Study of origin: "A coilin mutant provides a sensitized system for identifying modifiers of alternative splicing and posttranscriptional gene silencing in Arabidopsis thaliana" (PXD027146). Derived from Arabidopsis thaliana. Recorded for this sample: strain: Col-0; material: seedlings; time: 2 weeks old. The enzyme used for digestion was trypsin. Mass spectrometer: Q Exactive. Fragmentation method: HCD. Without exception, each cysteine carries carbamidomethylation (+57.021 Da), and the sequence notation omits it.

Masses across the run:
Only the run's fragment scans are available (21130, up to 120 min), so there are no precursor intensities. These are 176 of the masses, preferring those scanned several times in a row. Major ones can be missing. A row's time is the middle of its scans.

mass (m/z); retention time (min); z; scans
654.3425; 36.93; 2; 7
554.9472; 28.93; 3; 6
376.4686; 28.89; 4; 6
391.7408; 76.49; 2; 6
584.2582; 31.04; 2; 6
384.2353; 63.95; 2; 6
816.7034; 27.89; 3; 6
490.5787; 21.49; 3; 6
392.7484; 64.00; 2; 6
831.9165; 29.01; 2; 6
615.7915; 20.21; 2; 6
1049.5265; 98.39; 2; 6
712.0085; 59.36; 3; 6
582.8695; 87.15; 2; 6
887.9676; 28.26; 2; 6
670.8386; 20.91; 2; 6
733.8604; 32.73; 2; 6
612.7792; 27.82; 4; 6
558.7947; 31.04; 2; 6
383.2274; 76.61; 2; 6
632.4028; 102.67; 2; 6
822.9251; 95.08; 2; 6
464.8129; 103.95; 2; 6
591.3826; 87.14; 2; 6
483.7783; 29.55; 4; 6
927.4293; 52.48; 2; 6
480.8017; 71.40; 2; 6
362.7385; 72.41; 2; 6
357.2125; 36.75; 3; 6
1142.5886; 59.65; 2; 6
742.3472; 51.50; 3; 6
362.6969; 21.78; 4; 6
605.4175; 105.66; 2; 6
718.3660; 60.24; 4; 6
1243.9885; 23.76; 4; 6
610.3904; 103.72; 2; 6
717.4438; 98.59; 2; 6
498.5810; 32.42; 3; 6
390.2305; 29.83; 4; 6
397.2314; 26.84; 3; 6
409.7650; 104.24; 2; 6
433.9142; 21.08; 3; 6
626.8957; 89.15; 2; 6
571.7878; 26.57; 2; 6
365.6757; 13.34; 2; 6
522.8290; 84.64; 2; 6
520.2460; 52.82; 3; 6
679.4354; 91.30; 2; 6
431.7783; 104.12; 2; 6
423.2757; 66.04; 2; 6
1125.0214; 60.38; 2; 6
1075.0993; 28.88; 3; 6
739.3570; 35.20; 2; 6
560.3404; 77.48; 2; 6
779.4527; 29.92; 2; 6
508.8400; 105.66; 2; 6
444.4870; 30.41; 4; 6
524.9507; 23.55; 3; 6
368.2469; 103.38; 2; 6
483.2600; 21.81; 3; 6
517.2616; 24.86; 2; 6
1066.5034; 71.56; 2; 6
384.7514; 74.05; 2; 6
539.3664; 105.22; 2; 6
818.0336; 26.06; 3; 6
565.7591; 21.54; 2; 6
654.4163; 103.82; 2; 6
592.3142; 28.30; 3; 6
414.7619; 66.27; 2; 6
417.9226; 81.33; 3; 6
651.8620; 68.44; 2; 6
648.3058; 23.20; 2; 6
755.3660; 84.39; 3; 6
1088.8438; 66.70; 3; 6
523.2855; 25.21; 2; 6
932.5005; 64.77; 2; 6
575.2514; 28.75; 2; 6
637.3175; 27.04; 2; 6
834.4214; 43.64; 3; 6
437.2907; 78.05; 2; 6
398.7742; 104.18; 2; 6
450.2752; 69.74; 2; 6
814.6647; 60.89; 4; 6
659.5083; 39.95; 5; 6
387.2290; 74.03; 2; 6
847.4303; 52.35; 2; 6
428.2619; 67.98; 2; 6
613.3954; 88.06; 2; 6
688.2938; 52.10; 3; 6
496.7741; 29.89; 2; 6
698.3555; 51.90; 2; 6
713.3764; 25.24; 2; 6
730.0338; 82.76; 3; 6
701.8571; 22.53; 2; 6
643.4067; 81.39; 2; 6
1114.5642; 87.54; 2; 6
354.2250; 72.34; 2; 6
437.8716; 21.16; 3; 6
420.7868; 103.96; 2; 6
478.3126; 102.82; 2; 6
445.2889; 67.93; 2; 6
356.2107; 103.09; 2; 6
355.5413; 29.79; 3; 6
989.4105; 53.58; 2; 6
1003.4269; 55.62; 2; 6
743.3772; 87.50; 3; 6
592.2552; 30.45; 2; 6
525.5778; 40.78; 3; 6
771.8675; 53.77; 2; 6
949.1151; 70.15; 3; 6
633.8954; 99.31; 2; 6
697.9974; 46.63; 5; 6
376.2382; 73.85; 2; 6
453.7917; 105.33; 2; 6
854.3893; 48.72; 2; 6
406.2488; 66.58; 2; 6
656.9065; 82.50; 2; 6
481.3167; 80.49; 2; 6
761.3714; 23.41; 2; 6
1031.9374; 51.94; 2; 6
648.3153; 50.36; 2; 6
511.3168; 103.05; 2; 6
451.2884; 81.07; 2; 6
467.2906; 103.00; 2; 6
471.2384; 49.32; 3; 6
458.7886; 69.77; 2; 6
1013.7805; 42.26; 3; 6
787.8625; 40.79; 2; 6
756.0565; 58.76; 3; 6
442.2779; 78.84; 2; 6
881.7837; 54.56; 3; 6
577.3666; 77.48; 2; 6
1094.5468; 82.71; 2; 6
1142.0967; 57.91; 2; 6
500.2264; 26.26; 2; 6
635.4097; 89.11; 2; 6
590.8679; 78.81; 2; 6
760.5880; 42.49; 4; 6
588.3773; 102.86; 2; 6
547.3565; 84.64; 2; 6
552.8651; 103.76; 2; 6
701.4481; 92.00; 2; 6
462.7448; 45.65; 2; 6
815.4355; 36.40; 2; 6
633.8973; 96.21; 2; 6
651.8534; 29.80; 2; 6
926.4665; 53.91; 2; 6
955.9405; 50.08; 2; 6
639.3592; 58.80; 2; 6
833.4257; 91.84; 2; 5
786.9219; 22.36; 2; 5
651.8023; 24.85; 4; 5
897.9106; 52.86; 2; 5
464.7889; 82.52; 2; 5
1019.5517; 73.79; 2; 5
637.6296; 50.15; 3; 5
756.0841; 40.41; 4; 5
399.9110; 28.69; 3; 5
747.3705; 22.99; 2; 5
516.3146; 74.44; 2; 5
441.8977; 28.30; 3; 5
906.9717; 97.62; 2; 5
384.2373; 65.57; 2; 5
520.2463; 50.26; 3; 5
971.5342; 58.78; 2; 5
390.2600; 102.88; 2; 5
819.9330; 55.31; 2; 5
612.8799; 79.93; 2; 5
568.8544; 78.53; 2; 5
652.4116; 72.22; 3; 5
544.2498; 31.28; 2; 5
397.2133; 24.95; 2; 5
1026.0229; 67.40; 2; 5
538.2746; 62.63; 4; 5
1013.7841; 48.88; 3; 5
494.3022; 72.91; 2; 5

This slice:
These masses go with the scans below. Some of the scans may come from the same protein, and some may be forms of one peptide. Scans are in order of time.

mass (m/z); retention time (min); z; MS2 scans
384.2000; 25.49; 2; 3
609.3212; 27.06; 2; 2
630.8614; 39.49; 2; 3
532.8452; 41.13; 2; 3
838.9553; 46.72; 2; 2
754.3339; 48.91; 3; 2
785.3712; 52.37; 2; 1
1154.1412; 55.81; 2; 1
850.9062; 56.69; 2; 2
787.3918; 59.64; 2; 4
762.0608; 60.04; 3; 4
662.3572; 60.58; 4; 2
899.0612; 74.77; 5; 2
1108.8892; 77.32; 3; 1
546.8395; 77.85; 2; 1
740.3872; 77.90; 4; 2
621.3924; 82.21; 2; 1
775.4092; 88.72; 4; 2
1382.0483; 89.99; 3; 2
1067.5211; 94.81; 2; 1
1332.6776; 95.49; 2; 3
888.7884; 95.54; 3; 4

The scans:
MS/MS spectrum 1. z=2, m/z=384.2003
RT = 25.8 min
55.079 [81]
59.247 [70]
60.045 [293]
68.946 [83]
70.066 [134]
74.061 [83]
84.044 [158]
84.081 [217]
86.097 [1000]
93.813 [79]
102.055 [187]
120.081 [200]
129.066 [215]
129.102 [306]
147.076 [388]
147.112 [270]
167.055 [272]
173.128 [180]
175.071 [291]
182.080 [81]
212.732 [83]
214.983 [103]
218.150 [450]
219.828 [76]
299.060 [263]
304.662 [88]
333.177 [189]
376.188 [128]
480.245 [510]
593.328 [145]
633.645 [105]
Hits:
- SSIFDAK, high, 99%
Source protein: Glyceraldehyde-3-phosphate dehydrogenase GAPC2, cytosolic (GAPC2, Q9FX54) (or a close relative)
Assignments: 60.045 is a1, 84.081 is imm(K-NH3), 86.097 is imm(L/I), 120.081 is imm(F), 129.102 is y1-H2O, 147.076 is a2, 147.112 is y1, 175.071 is b2, 218.150 is y2, 333.177 is y3, 376.188 is int(IFD), 480.245 is y4, 593.328 is y5

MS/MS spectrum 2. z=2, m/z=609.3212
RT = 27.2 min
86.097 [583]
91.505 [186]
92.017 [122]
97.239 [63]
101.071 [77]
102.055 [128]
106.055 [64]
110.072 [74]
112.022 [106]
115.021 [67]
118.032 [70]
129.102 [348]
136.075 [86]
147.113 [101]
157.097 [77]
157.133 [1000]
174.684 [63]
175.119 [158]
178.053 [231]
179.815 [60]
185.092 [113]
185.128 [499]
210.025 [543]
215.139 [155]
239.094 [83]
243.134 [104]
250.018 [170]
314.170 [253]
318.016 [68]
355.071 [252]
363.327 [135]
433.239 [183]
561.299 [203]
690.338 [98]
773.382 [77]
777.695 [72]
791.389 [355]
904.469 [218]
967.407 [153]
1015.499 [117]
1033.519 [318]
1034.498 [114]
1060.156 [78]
Hits:
- AIELTEQANTK, high, 99%
Source protein: Small ribosomal subunit protein uS3c (rps3, P56798)
Assignments: 86.097 is imm(L/I), 101.071 is imm(Q), 102.055 is imm(E), 129.102 is y1-H2O, 147.113 is y1, 157.133 is a2, 185.128 is b2, 215.139 is int(LT), 243.134 is int(IE), 314.170 is b3, 433.239 is y4, 561.299 is y5, 690.338 is y6, 773.382 is y7-H2O, 791.389 is y7, 904.469 is y8, 1015.499 is y9-H2O, 1033.519 is y9

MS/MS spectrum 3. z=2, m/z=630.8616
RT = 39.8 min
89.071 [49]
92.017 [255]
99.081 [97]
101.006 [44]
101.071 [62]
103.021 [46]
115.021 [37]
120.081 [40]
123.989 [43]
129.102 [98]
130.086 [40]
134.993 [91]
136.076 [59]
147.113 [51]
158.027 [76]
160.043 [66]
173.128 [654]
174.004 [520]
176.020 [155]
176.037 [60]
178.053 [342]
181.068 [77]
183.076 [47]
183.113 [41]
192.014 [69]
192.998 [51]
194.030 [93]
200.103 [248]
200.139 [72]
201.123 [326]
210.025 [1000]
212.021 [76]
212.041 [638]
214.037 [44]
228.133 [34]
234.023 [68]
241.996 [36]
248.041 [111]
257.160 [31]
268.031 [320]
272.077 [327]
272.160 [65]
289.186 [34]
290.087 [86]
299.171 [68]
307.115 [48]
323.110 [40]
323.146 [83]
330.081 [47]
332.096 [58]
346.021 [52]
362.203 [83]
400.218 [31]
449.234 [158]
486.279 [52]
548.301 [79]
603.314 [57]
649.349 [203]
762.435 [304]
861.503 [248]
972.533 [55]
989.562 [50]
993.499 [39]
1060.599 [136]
Hits:
- SIAQVLTVSSQK, high, 99%
Source protein: Large ribosomal subunit protein uL29z (RPL35A, Q9SF53) (or a close relative)
Assignments: 101.071 is imm(Q), 129.102 is y1-H2O, 130.086 is y1-NH3, 147.113 is y1, 173.128 is a2, 183.113 is b2-H2O, 201.123 is b2, 257.160 is y2-H2O, 272.160 is b3, 299.171 is int(AQV), 362.203 is y3, 400.218 is b4, 449.234 is y4, 486.279 is y9-H2O^2, 548.301 is y5, 649.349 is y6, 762.435 is y7, 861.503 is y8, 972.533 is y9-NH3, 989.562 is y9, 1060.599 is y10

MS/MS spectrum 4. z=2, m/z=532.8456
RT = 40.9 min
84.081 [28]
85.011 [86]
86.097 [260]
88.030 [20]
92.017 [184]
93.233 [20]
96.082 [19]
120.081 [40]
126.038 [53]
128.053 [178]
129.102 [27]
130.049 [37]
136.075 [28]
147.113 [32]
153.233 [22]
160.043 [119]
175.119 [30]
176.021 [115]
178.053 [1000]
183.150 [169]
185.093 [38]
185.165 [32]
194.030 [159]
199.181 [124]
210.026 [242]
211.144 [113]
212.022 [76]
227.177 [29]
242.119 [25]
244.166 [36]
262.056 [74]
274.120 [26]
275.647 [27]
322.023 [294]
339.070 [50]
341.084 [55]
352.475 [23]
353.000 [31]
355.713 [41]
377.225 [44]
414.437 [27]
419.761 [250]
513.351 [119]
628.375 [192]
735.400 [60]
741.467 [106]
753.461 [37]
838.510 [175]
Hits:
- LLPLDLRPK, high, 99%
Source protein: Large ribosomal subunit protein uL29z (RPL35A, Q9SF53) (or a close relative)
Assignments: 84.081 is imm(K-NH3), 86.097 is imm(L/I), 129.102 is y1-H2O, 147.113 is y1, 199.181 is a2, 227.177 is b2, 244.166 is y2, 419.761 is y7^2, 513.351 is y4, 628.375 is y5, 741.467 is y6, 838.510 is y7

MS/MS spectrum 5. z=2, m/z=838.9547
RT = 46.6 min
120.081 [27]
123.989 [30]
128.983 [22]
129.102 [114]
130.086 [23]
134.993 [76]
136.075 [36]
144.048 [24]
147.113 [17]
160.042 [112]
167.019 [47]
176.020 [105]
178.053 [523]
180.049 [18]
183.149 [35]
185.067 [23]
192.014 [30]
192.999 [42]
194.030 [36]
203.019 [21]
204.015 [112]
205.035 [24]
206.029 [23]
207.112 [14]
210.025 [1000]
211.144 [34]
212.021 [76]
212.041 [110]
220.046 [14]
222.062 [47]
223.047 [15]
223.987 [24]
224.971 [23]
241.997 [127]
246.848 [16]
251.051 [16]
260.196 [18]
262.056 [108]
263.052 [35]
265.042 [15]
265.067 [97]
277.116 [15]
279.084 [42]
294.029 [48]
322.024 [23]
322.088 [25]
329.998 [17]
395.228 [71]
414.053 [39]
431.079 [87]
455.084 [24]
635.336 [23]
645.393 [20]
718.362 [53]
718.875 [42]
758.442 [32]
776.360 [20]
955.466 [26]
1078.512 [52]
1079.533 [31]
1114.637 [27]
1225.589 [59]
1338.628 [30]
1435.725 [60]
Hits:
- KLPLFGCTDSAQVLK, fairly high, 85%
Source protein: Ribulose bisphosphate carboxylase small subunit 2B, chloroplastic (RBCS-2B, P10797) (or a close relative)
Assignments: 120.081 is imm(F), 129.102 is y1-H2O, 130.086 is y1-NH3, 147.113 is y1, 260.196 is y2, 645.393 is y6, 718.362 is y13^2, 1078.512 is y10, 1225.589 is y11, 1435.725 is y13

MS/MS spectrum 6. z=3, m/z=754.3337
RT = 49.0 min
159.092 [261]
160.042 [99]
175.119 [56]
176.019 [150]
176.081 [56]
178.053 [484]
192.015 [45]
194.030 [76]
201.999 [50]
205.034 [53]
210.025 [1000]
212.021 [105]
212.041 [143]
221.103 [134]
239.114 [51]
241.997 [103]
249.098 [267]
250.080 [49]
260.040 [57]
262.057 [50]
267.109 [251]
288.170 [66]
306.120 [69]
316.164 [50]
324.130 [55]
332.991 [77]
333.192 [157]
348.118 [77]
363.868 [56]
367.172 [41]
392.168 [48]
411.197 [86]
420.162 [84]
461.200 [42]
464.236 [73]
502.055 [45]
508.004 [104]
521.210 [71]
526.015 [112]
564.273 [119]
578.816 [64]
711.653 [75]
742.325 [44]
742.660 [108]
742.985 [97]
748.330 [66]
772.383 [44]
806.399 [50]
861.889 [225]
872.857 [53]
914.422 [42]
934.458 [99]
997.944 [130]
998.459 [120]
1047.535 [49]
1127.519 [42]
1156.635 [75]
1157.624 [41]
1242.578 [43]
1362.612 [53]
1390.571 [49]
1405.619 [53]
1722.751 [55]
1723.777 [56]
Hits:
- EHGNTPGYYDGRYWTMWK, high, 99%
Source protein: Ribulose bisphosphate carboxylase small subunit 2B, chloroplastic (RBCS-2B, P10797) (or a close relative)
Assignments: 159.092 is imm(W), 239.114 is a2, 249.098 is b2-H2O, 267.109 is b2, 306.120 is b3-H2O, 316.164 is y2-NH3, 324.130 is b3, 333.192 is y2, 420.162 is b4-H2O, 464.236 is y3, 521.210 is b5-H2O, 564.273 is y8^2, 748.330 is p-H2O^3, 861.889 is y13^2, 914.422 is y6, 997.944 is y16^2, 1242.578 is y9

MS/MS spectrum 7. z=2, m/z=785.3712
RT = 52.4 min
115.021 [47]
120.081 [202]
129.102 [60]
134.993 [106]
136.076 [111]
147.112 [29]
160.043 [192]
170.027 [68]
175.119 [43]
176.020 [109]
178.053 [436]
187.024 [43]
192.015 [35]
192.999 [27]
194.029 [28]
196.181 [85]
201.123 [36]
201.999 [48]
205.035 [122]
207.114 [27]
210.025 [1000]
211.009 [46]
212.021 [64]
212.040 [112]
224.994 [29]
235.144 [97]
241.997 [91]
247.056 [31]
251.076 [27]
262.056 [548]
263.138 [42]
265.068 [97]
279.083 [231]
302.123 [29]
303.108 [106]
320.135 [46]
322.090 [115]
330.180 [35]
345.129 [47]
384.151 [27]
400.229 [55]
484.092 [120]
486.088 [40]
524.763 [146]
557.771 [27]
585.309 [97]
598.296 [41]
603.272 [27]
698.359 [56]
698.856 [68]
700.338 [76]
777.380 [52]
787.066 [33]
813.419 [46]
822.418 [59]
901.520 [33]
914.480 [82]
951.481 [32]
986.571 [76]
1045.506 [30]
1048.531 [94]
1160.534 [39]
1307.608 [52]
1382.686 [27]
Hits:
- VYFDMTIDGQPAGR, high, 99%
Source protein: Peptidyl-prolyl cis-trans isomerase CYP18-3 (CYP18-3, P34790)
Assignments: 120.081 is imm(F), 136.076 is imm(Y), 175.119 is y1, 235.144 is a2, 263.138 is b2, 400.229 is y4, 585.309 is y6, 700.338 is y7, 813.419 is y8, 1045.506 is y10, 1160.534 is y11, 1307.608 is y12

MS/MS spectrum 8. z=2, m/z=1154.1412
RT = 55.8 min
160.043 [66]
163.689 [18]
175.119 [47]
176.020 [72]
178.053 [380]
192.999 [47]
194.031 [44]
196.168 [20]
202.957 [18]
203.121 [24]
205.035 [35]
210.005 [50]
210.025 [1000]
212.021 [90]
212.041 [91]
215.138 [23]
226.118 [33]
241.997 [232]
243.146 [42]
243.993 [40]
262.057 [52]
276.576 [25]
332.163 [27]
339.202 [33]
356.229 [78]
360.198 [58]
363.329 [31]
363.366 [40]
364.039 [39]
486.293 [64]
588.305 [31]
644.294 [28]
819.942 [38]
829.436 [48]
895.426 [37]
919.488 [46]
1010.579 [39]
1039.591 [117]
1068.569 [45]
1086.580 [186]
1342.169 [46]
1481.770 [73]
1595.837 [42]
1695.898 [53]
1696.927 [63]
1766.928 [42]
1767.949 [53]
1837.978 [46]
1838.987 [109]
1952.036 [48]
Hits:
- NKIIAATIENAQPILQIDNAR picked at isotope +1, medium, 70%
Source protein: Keratin, type I cytoskeletal 16 (KRT16, P08779, Homo sapiens) (or a close relative), a common contaminant, if the peptide is right
Assignments: 175.119 is y1, 226.118 is b2-NH3, 243.146 is b2, 339.202 is b3-NH3, 356.229 is b3, 360.198 is y3, 588.305 is y5, 919.488 is y17^2, 1039.591 is y9, 1481.770 is y13, 1695.898 is y15, 1766.928 is y16, 1837.978 is y17, 1838.987 is y17 iso1

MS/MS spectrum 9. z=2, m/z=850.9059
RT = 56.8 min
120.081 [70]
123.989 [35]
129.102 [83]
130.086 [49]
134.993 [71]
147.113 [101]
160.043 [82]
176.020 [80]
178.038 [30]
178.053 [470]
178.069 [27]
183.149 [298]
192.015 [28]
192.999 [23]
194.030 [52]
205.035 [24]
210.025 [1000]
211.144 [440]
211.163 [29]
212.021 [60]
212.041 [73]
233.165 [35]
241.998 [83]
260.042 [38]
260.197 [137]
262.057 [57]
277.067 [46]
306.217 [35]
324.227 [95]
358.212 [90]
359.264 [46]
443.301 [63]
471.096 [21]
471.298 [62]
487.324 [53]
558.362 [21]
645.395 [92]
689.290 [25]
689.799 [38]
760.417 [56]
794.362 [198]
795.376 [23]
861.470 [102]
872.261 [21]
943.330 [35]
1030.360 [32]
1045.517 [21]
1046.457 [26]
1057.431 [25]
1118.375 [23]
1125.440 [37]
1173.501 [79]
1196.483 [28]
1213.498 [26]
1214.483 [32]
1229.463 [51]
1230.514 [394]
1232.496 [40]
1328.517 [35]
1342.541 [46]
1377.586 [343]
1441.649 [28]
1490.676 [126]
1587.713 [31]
Hits: unknown

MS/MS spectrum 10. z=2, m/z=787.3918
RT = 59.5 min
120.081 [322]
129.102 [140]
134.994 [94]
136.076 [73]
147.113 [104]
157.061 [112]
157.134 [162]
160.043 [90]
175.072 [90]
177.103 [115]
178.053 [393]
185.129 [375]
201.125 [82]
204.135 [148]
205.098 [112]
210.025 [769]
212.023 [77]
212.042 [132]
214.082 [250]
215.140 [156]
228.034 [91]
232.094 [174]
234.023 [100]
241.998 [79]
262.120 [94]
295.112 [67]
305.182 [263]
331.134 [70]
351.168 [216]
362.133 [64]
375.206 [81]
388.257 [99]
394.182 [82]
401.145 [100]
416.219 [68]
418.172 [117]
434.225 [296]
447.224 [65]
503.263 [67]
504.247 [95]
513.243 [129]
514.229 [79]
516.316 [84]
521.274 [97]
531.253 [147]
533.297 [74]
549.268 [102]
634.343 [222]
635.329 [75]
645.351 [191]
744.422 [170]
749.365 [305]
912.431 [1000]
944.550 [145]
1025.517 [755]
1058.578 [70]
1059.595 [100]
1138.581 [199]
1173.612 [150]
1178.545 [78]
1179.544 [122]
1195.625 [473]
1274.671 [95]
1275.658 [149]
Hits:
- SSGFGLIYDTVESAK, high, 99%
Source protein: Small ribosomal subunit protein eS24z (RPS24A, Q9SS17)
Assignments: 120.081 is imm(F), 129.102 is y1-H2O, 136.076 is imm(Y), 147.113 is y1, 157.061 is b2-H2O, 175.072 is b2, 177.103 is int(GF-CO), 201.125 is y2-NH3, 205.098 is int(GF), 214.082 is b3-H2O, 232.094 is b3, 262.120 is int(GFG), 305.182 is y3, 375.206 is int(GFGL), 416.219 is y4-H2O, 418.172 is b5-H2O, 434.225 is y4, 521.274 is a6, 531.253 is b6-H2O, 533.297 is y5, 549.268 is b6, 634.343 is y6, 749.365 is y7, 912.431 is y8, 1025.517 is y9, 1195.625 is y11
Probable co-eluting peptide: IALTDNSIVEQALGK/2 at m/z 786.44, with 185.129 is b2, 204.135 is y2, 388.257 is y4, 516.316 is y5, 744.422 is y7, 1173.612 is y11

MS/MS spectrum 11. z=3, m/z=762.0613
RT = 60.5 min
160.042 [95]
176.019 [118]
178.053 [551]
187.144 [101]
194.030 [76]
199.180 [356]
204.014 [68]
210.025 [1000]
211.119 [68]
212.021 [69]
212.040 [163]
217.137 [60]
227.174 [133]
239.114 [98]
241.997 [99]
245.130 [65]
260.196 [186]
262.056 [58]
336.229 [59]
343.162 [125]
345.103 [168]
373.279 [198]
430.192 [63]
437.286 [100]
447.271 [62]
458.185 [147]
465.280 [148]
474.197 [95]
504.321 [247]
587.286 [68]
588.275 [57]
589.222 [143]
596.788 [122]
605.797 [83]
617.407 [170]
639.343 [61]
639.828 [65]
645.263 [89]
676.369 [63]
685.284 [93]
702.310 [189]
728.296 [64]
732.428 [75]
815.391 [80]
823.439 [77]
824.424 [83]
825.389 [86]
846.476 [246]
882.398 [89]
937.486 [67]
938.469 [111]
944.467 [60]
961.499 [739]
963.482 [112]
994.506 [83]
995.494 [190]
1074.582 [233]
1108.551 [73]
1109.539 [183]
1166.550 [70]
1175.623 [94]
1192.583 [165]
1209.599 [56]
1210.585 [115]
Hits: no confident match

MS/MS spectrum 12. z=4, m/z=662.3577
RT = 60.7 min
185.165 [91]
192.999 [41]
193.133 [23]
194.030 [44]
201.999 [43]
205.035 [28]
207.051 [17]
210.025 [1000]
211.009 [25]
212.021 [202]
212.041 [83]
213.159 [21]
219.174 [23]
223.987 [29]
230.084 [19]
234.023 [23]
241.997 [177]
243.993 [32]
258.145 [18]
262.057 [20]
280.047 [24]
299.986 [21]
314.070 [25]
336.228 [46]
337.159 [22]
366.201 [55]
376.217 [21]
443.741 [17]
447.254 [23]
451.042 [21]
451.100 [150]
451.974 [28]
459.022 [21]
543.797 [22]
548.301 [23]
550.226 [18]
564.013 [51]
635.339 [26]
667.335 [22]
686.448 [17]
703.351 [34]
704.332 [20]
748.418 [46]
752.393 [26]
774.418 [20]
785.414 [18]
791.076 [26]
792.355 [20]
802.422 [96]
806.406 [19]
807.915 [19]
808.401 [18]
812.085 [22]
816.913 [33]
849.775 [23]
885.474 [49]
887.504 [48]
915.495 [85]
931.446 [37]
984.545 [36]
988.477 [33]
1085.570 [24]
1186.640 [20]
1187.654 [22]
Hits:
- VINDRFGIVEGLM(+15.99)TTVHSITATQK, fairly high, 90%
Source protein: Glyceraldehyde-3-phosphate dehydrogenase GAPC2, cytosolic (GAPC2, Q9FX54) (or a close relative)
Assignments: 185.165 is a2, 213.159 is b2, 258.145 is y2-NH3, 366.201 is y7-NH3^2, 376.217 is y3, 447.254 is y4, 548.301 is y5, 635.339 is y12-CH4SO^2, 667.335 is y12^2, 748.418 is y7, 752.393 is y14^2, 774.418 is a7, 802.422 is b7, 807.915 is y15-H2O^2, 808.401 is y15-NH3^2, 812.085 is y22^3, 816.913 is y15^2, 849.775 is y23^3, 885.474 is y8, 887.504 is a8, 915.495 is b8, 984.545 is y9, 1186.640 is y11, 1187.654 is y11 iso1

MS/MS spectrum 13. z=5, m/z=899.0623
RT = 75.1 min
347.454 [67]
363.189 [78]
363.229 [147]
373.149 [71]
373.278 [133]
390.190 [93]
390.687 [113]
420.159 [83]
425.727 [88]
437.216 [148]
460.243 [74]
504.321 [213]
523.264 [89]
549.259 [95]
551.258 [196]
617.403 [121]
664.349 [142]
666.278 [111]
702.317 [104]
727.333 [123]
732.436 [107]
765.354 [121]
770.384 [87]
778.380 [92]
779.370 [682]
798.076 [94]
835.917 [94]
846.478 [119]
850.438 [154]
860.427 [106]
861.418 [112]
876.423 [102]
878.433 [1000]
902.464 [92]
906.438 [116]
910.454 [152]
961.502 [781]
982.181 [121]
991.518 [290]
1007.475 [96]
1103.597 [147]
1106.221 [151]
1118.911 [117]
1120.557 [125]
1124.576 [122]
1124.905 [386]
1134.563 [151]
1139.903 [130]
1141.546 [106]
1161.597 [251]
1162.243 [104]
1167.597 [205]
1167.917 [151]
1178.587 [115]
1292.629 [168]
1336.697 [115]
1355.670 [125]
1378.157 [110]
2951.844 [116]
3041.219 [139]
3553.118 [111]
Hits: unidentified

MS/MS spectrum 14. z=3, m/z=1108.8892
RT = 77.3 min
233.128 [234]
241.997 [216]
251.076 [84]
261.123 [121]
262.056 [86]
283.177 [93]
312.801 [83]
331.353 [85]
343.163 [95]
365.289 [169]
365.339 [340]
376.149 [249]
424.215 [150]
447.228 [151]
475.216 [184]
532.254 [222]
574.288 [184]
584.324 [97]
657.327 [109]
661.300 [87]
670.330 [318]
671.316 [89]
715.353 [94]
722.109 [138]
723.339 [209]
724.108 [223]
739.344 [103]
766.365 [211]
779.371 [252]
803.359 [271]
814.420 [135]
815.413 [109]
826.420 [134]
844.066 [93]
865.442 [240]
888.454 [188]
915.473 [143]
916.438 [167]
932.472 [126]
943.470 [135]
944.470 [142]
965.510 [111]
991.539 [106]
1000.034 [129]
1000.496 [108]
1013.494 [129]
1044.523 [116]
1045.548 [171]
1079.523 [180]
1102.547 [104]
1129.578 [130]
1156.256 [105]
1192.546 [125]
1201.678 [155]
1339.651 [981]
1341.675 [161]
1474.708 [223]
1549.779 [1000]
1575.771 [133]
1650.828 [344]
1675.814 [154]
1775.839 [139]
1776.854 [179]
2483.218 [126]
Hits:
- GPKPGFMVEGMTLETVTPIPYDVVNDLKGGY, high, 99%
Source protein: Large ribosomal subunit protein eL21z/eL21y (RPL21A, Q43291) (or a close relative)
Assignments: 233.128 is int(PY-CO), 261.123 is int(PY), 283.177 is b3, 343.163 is int(NDL), 376.149 is int(PYD), 424.215 is y4, 475.216 is int(PYDV), 574.288 is int(PYDVV), 584.324 is b6, 661.300 is int(PGFMVE), 670.330 is y12^2, 715.353 is b7, 766.365 is y7, 779.371 is b15-H2O^2, 814.420 is b8, 865.442 is y8, 888.454 is b17^2, 915.473 is a9, 943.470 is b9, 944.470 is b9 iso1, 1000.496 is b10, 1079.523 is y10, 1339.651 is y12, 1474.708 is b14, 1549.779 is y14, 1575.771 is b15, 1650.828 is y15, 1775.839 is b17, 1776.854 is b17 iso1

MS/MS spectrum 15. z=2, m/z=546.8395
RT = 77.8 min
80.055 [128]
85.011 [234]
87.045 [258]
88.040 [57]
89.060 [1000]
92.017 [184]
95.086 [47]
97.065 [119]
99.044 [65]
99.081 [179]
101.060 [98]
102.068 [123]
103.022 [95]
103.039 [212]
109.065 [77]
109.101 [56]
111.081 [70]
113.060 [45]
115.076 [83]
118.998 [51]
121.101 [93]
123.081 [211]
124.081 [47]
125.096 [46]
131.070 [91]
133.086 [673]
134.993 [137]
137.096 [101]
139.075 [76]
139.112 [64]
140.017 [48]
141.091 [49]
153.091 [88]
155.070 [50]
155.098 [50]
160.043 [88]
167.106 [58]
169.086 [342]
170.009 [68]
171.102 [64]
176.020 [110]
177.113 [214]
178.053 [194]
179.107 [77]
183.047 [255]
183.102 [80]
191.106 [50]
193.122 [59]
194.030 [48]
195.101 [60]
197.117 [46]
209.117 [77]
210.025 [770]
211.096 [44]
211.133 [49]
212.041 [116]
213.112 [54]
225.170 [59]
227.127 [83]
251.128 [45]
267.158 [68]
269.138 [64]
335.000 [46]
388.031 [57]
Hits: unidentified

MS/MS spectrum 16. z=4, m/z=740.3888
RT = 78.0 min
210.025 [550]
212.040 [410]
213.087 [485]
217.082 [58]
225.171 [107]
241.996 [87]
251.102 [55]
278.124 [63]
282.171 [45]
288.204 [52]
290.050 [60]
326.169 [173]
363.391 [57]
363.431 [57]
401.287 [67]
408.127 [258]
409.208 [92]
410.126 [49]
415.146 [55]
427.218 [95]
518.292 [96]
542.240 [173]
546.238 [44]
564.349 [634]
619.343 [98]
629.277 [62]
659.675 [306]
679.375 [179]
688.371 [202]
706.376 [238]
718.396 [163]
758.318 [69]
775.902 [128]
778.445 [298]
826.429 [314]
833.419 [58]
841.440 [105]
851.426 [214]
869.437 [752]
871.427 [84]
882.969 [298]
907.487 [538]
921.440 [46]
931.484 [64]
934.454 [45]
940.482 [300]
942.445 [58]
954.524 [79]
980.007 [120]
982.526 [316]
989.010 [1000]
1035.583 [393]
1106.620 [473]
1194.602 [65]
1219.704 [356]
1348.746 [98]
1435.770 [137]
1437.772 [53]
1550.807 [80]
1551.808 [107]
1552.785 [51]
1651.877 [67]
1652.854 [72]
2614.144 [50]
Hits:
- KFETLSYLPDLTDSELAKEVDYLIR, high, 99%
Source protein: Ribulose bisphosphate carboxylase small subunit 1A, chloroplastic (RBCS-1A, P10795)
Assignments: 213.087 is int(PD), 217.082 is int(TD), 251.102 is int(SY), 288.204 is y2, 326.169 is int(LPD), 401.287 is y3, 427.218 is int(PDLT), 518.292 is y8^2, 564.349 is y4, 619.343 is b5, 629.277 is int(PDLTDS), 659.675 is y17^3, 679.375 is y5, 688.371 is b6-H2O, 706.376 is b6, 718.396 is y12^2, 775.902 is y13^2, 778.445 is y6, 826.429 is y14^2, 841.440 is a7, 851.426 is b7-H2O, 869.437 is b7, 882.969 is y15^2, 907.487 is y7, 931.484 is y16-H2O^2, 940.482 is y16^2, 954.524 is a8, 980.007 is y17-H2O^2, 982.526 is b8, 989.010 is y17^2, 1035.583 is y8, 1106.620 is y9, 1194.602 is b10, 1219.704 is y10, 1348.746 is y11, 1435.770 is y12, 1550.807 is y13, 1551.808 is y13 iso1

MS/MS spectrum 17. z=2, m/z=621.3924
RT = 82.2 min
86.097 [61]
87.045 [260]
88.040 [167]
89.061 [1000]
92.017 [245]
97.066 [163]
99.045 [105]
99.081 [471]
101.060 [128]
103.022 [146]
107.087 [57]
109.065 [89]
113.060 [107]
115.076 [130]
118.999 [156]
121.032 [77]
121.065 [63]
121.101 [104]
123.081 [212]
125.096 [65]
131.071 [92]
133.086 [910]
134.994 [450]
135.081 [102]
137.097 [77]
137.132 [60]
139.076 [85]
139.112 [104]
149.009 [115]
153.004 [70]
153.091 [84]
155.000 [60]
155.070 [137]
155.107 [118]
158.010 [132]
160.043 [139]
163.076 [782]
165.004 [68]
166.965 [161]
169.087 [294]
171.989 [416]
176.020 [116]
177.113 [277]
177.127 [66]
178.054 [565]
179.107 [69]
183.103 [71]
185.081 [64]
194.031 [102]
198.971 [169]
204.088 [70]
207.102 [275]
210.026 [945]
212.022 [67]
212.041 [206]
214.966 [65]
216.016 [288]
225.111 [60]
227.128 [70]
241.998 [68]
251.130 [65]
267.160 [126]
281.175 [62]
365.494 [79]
Hits: none found

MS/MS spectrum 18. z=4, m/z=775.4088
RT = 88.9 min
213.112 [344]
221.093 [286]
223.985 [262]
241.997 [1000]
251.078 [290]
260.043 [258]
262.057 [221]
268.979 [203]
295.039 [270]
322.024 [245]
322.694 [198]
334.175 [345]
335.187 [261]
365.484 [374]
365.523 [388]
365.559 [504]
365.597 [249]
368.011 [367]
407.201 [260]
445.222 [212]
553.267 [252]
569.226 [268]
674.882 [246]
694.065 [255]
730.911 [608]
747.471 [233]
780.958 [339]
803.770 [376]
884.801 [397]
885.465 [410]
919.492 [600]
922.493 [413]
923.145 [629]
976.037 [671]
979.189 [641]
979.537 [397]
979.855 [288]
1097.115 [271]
Hits:
- YGLLDESQNKLDYVLALTVENFLERR, fairly high, 90%
Source protein: Small ribosomal subunit protein uS4z (RPS9B, Q9LXG1)
Assignments: 221.093 is b2, 334.175 is b3, 730.911 is y12^2, 884.801 is y22^3, 919.492 is y15^2, 922.493 is y23^3, 976.037 is y16^2, 979.189 is y25^3, 1097.115 is y18^2

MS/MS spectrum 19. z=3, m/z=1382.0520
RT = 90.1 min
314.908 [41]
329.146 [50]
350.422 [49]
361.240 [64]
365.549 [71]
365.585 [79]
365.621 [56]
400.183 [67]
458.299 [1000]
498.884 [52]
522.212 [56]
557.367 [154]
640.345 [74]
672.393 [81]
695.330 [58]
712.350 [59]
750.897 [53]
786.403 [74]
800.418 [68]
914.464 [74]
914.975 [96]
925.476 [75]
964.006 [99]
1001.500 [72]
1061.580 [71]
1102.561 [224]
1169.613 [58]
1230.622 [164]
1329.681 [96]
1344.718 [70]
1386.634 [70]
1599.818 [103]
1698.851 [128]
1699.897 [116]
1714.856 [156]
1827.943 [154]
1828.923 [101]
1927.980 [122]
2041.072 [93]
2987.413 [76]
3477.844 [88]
Hits:
- AQEAVVNGRPFSETLVEVLYNINEQLQTDDVDVPLTK, fairly high, 90%
Source protein: ATP synthase gamma chain 1, chloroplastic (ATPC1, Q01908)
Assignments: 329.146 is b3, 361.240 is y3, 400.183 is b4, 458.299 is y4, 557.367 is y5, 672.393 is y6, 695.330 is b7-NH3, 712.350 is b7, 800.418 is b15^2, 914.464 is b17^2, 925.476 is b9, 964.006 is b18^2, 1001.500 is y9, 1102.561 is y10, 1169.613 is b11, 1230.622 is y11, 1329.681 is y23^2, 1599.818 is b15, 1698.851 is b16, 1714.856 is y15, 1827.943 is b17

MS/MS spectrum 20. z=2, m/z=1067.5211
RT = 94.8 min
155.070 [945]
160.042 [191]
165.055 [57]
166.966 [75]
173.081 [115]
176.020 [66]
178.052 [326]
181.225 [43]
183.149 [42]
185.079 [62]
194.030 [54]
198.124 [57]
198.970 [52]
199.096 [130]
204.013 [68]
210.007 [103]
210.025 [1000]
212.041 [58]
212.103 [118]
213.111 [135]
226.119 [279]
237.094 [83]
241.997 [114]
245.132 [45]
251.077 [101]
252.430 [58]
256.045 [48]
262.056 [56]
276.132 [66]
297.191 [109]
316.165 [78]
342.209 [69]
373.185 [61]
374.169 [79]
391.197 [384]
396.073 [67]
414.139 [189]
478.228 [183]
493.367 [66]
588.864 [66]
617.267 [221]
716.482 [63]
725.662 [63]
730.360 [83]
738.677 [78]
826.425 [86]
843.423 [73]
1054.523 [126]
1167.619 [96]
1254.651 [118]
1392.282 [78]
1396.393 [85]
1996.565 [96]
Hits: unidentified

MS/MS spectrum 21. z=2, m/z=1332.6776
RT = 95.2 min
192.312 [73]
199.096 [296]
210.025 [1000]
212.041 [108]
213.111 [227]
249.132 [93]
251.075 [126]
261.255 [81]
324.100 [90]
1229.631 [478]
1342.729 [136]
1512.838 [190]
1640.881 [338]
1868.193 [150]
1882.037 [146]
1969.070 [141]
Hits:
- YCMQLSQIQGLIGSVEEQLAQLR, fairly high, 90%
Source protein: Keratin, type I cytoskeletal 16 (KRT16, P08779, Homo sapiens) (or a close relative), a common contaminant
Assignments: 324.100 is b2, 1229.631 is y11, 1342.729 is y12, 1512.838 is y14, 1640.881 is y15, 1882.037 is y17, 1969.070 is y18

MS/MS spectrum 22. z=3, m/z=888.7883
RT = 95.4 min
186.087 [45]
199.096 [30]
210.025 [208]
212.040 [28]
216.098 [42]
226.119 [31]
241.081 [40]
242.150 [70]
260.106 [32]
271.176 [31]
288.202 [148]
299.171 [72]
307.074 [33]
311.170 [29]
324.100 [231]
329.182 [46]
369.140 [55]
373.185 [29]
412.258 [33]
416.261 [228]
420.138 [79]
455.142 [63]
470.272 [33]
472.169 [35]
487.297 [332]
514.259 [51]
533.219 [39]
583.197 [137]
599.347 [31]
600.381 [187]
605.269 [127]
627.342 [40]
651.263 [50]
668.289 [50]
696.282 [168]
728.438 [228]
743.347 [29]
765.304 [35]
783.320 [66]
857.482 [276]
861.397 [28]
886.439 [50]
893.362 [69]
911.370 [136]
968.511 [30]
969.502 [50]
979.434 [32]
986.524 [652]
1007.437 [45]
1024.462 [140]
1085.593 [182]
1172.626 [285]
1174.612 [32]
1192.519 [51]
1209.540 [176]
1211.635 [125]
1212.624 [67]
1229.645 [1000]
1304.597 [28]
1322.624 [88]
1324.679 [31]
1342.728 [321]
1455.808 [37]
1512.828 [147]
The same neutral mass as scan 21, at another charge and at about the same time. The peaks in common include scan 21's b2, y11, y12 and y14.
Hits:
- YCMQLSQIQGLIGSVEEQLAQLR, high, 99%
Source protein: Keratin, type I cytoskeletal 16 (KRT16, P08779, Homo sapiens) (or a close relative), a common contaminant
Assignments: 186.087 is int(QG), 216.098 is int(SQ), 242.150 is int(QL), 260.106 is int(MQ), 271.176 is y2-NH3, 288.202 is y2, 299.171 is int(IQG), 311.170 is int(QLS-H2O), 324.100 is b2, 329.182 is int(QLS), 416.261 is y3, 420.138 is int(CMQ), 455.142 is b3, 470.272 is y4-NH3, 487.297 is y4, 533.219 is int(CMQL), 583.197 is b4, 600.381 is y5, 668.289 is a5, 696.282 is b5, 728.438 is y6, 765.304 is b6-H2O, 783.320 is b6, 857.482 is y7, 893.362 is b7-H2O, 911.370 is b7, 968.511 is y8-H2O, 969.502 is y8-NH3, 986.524 is y8, 1007.437 is b8-NH3, 1024.462 is b8, 1085.593 is y9, 1172.626 is y10, 1192.519 is b10-NH3, 1209.540 is b10, 1211.635 is y11-H2O, 1212.624 is y11-NH3, 1229.645 is y11, 1304.597 is b11-H2O, 1322.624 is b11, 1342.728 is y12, 1455.808 is y13, 1512.828 is y14

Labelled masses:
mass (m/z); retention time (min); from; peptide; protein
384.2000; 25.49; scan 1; SSIFDAK; GAPC2 (or a close relative)
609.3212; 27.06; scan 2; AIELTEQANTK; rps3
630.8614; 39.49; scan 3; SIAQVLTVSSQK; RPL35A (or a close relative)
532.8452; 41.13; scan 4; LLPLDLRPK; RPL35A (or a close relative)
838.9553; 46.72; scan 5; KLPLFGCTDSAQVLK; RBCS-2B (or a close relative)
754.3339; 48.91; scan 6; EHGNTPGYYDGRYWTMWK; RBCS-2B (or a close relative)
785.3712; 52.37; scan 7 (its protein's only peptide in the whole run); VYFDMTIDGQPAGR; CYP18-3 (rests on one peptide)
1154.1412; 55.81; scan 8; NKIIAATIENAQPILQIDNAR picked at isotope +1 (uncertain); KRT16 of Homo sapiens (or a close relative), a contaminant, if the peptide is right
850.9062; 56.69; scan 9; not assigned; -
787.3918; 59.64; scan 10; SSGFGLIYDTVESAK; RPS24A
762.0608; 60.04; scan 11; not assigned; -
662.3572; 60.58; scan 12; VINDRFGIVEGLM(+15.99)TTVHSITATQK; GAPC2 (or a close relative)
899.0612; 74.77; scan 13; not assigned; -
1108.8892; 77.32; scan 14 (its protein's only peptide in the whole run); GPKPGFMVEGMTLETVTPIPYDVVNDLKGGY; RPL21A (or a close relative) (rests on one peptide)
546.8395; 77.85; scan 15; not assigned; -
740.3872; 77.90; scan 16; KFETLSYLPDLTDSELAKEVDYLIR; RBCS-1A
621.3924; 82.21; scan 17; not assigned; -
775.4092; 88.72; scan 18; YGLLDESQNKLDYVLALTVENFLERR; RPS9B
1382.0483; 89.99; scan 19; AQEAVVNGRPFSETLVEVLYNINEQLQTDDVDVPLTK; ATPC1
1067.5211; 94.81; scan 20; not assigned; -
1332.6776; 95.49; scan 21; YCMQLSQIQGLIGSVEEQLAQLR; KRT16 of Homo sapiens (or a close relative), a contaminant
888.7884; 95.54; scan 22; YCMQLSQIQGLIGSVEEQLAQLR; KRT16 of Homo sapiens (or a close relative), a contaminant

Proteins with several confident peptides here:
- Scans 1 and 12: 2 peptides of Glyceraldehyde-3-phosphate dehydrogenase GAPC2, cytosolic (GAPC2, Q9FX54). These scans cover residues 167-190 and 296-302 of its 338 residues. Each could also come from a close relative.
- Scans 3 and 4: 2 peptides of Large ribosomal subunit protein uL29z (RPL35A, Q9SF53). These scans cover residues 53-64 and 78-86 of its 123 residues. Each could also come from a close relative.
- Scans 5 and 6: 2 peptides of Ribulose bisphosphate carboxylase small subunit 2B, chloroplastic (RBCS-2B, P10797). These scans cover residues 109-140 of its 181 residues. Each could also come from a close relative.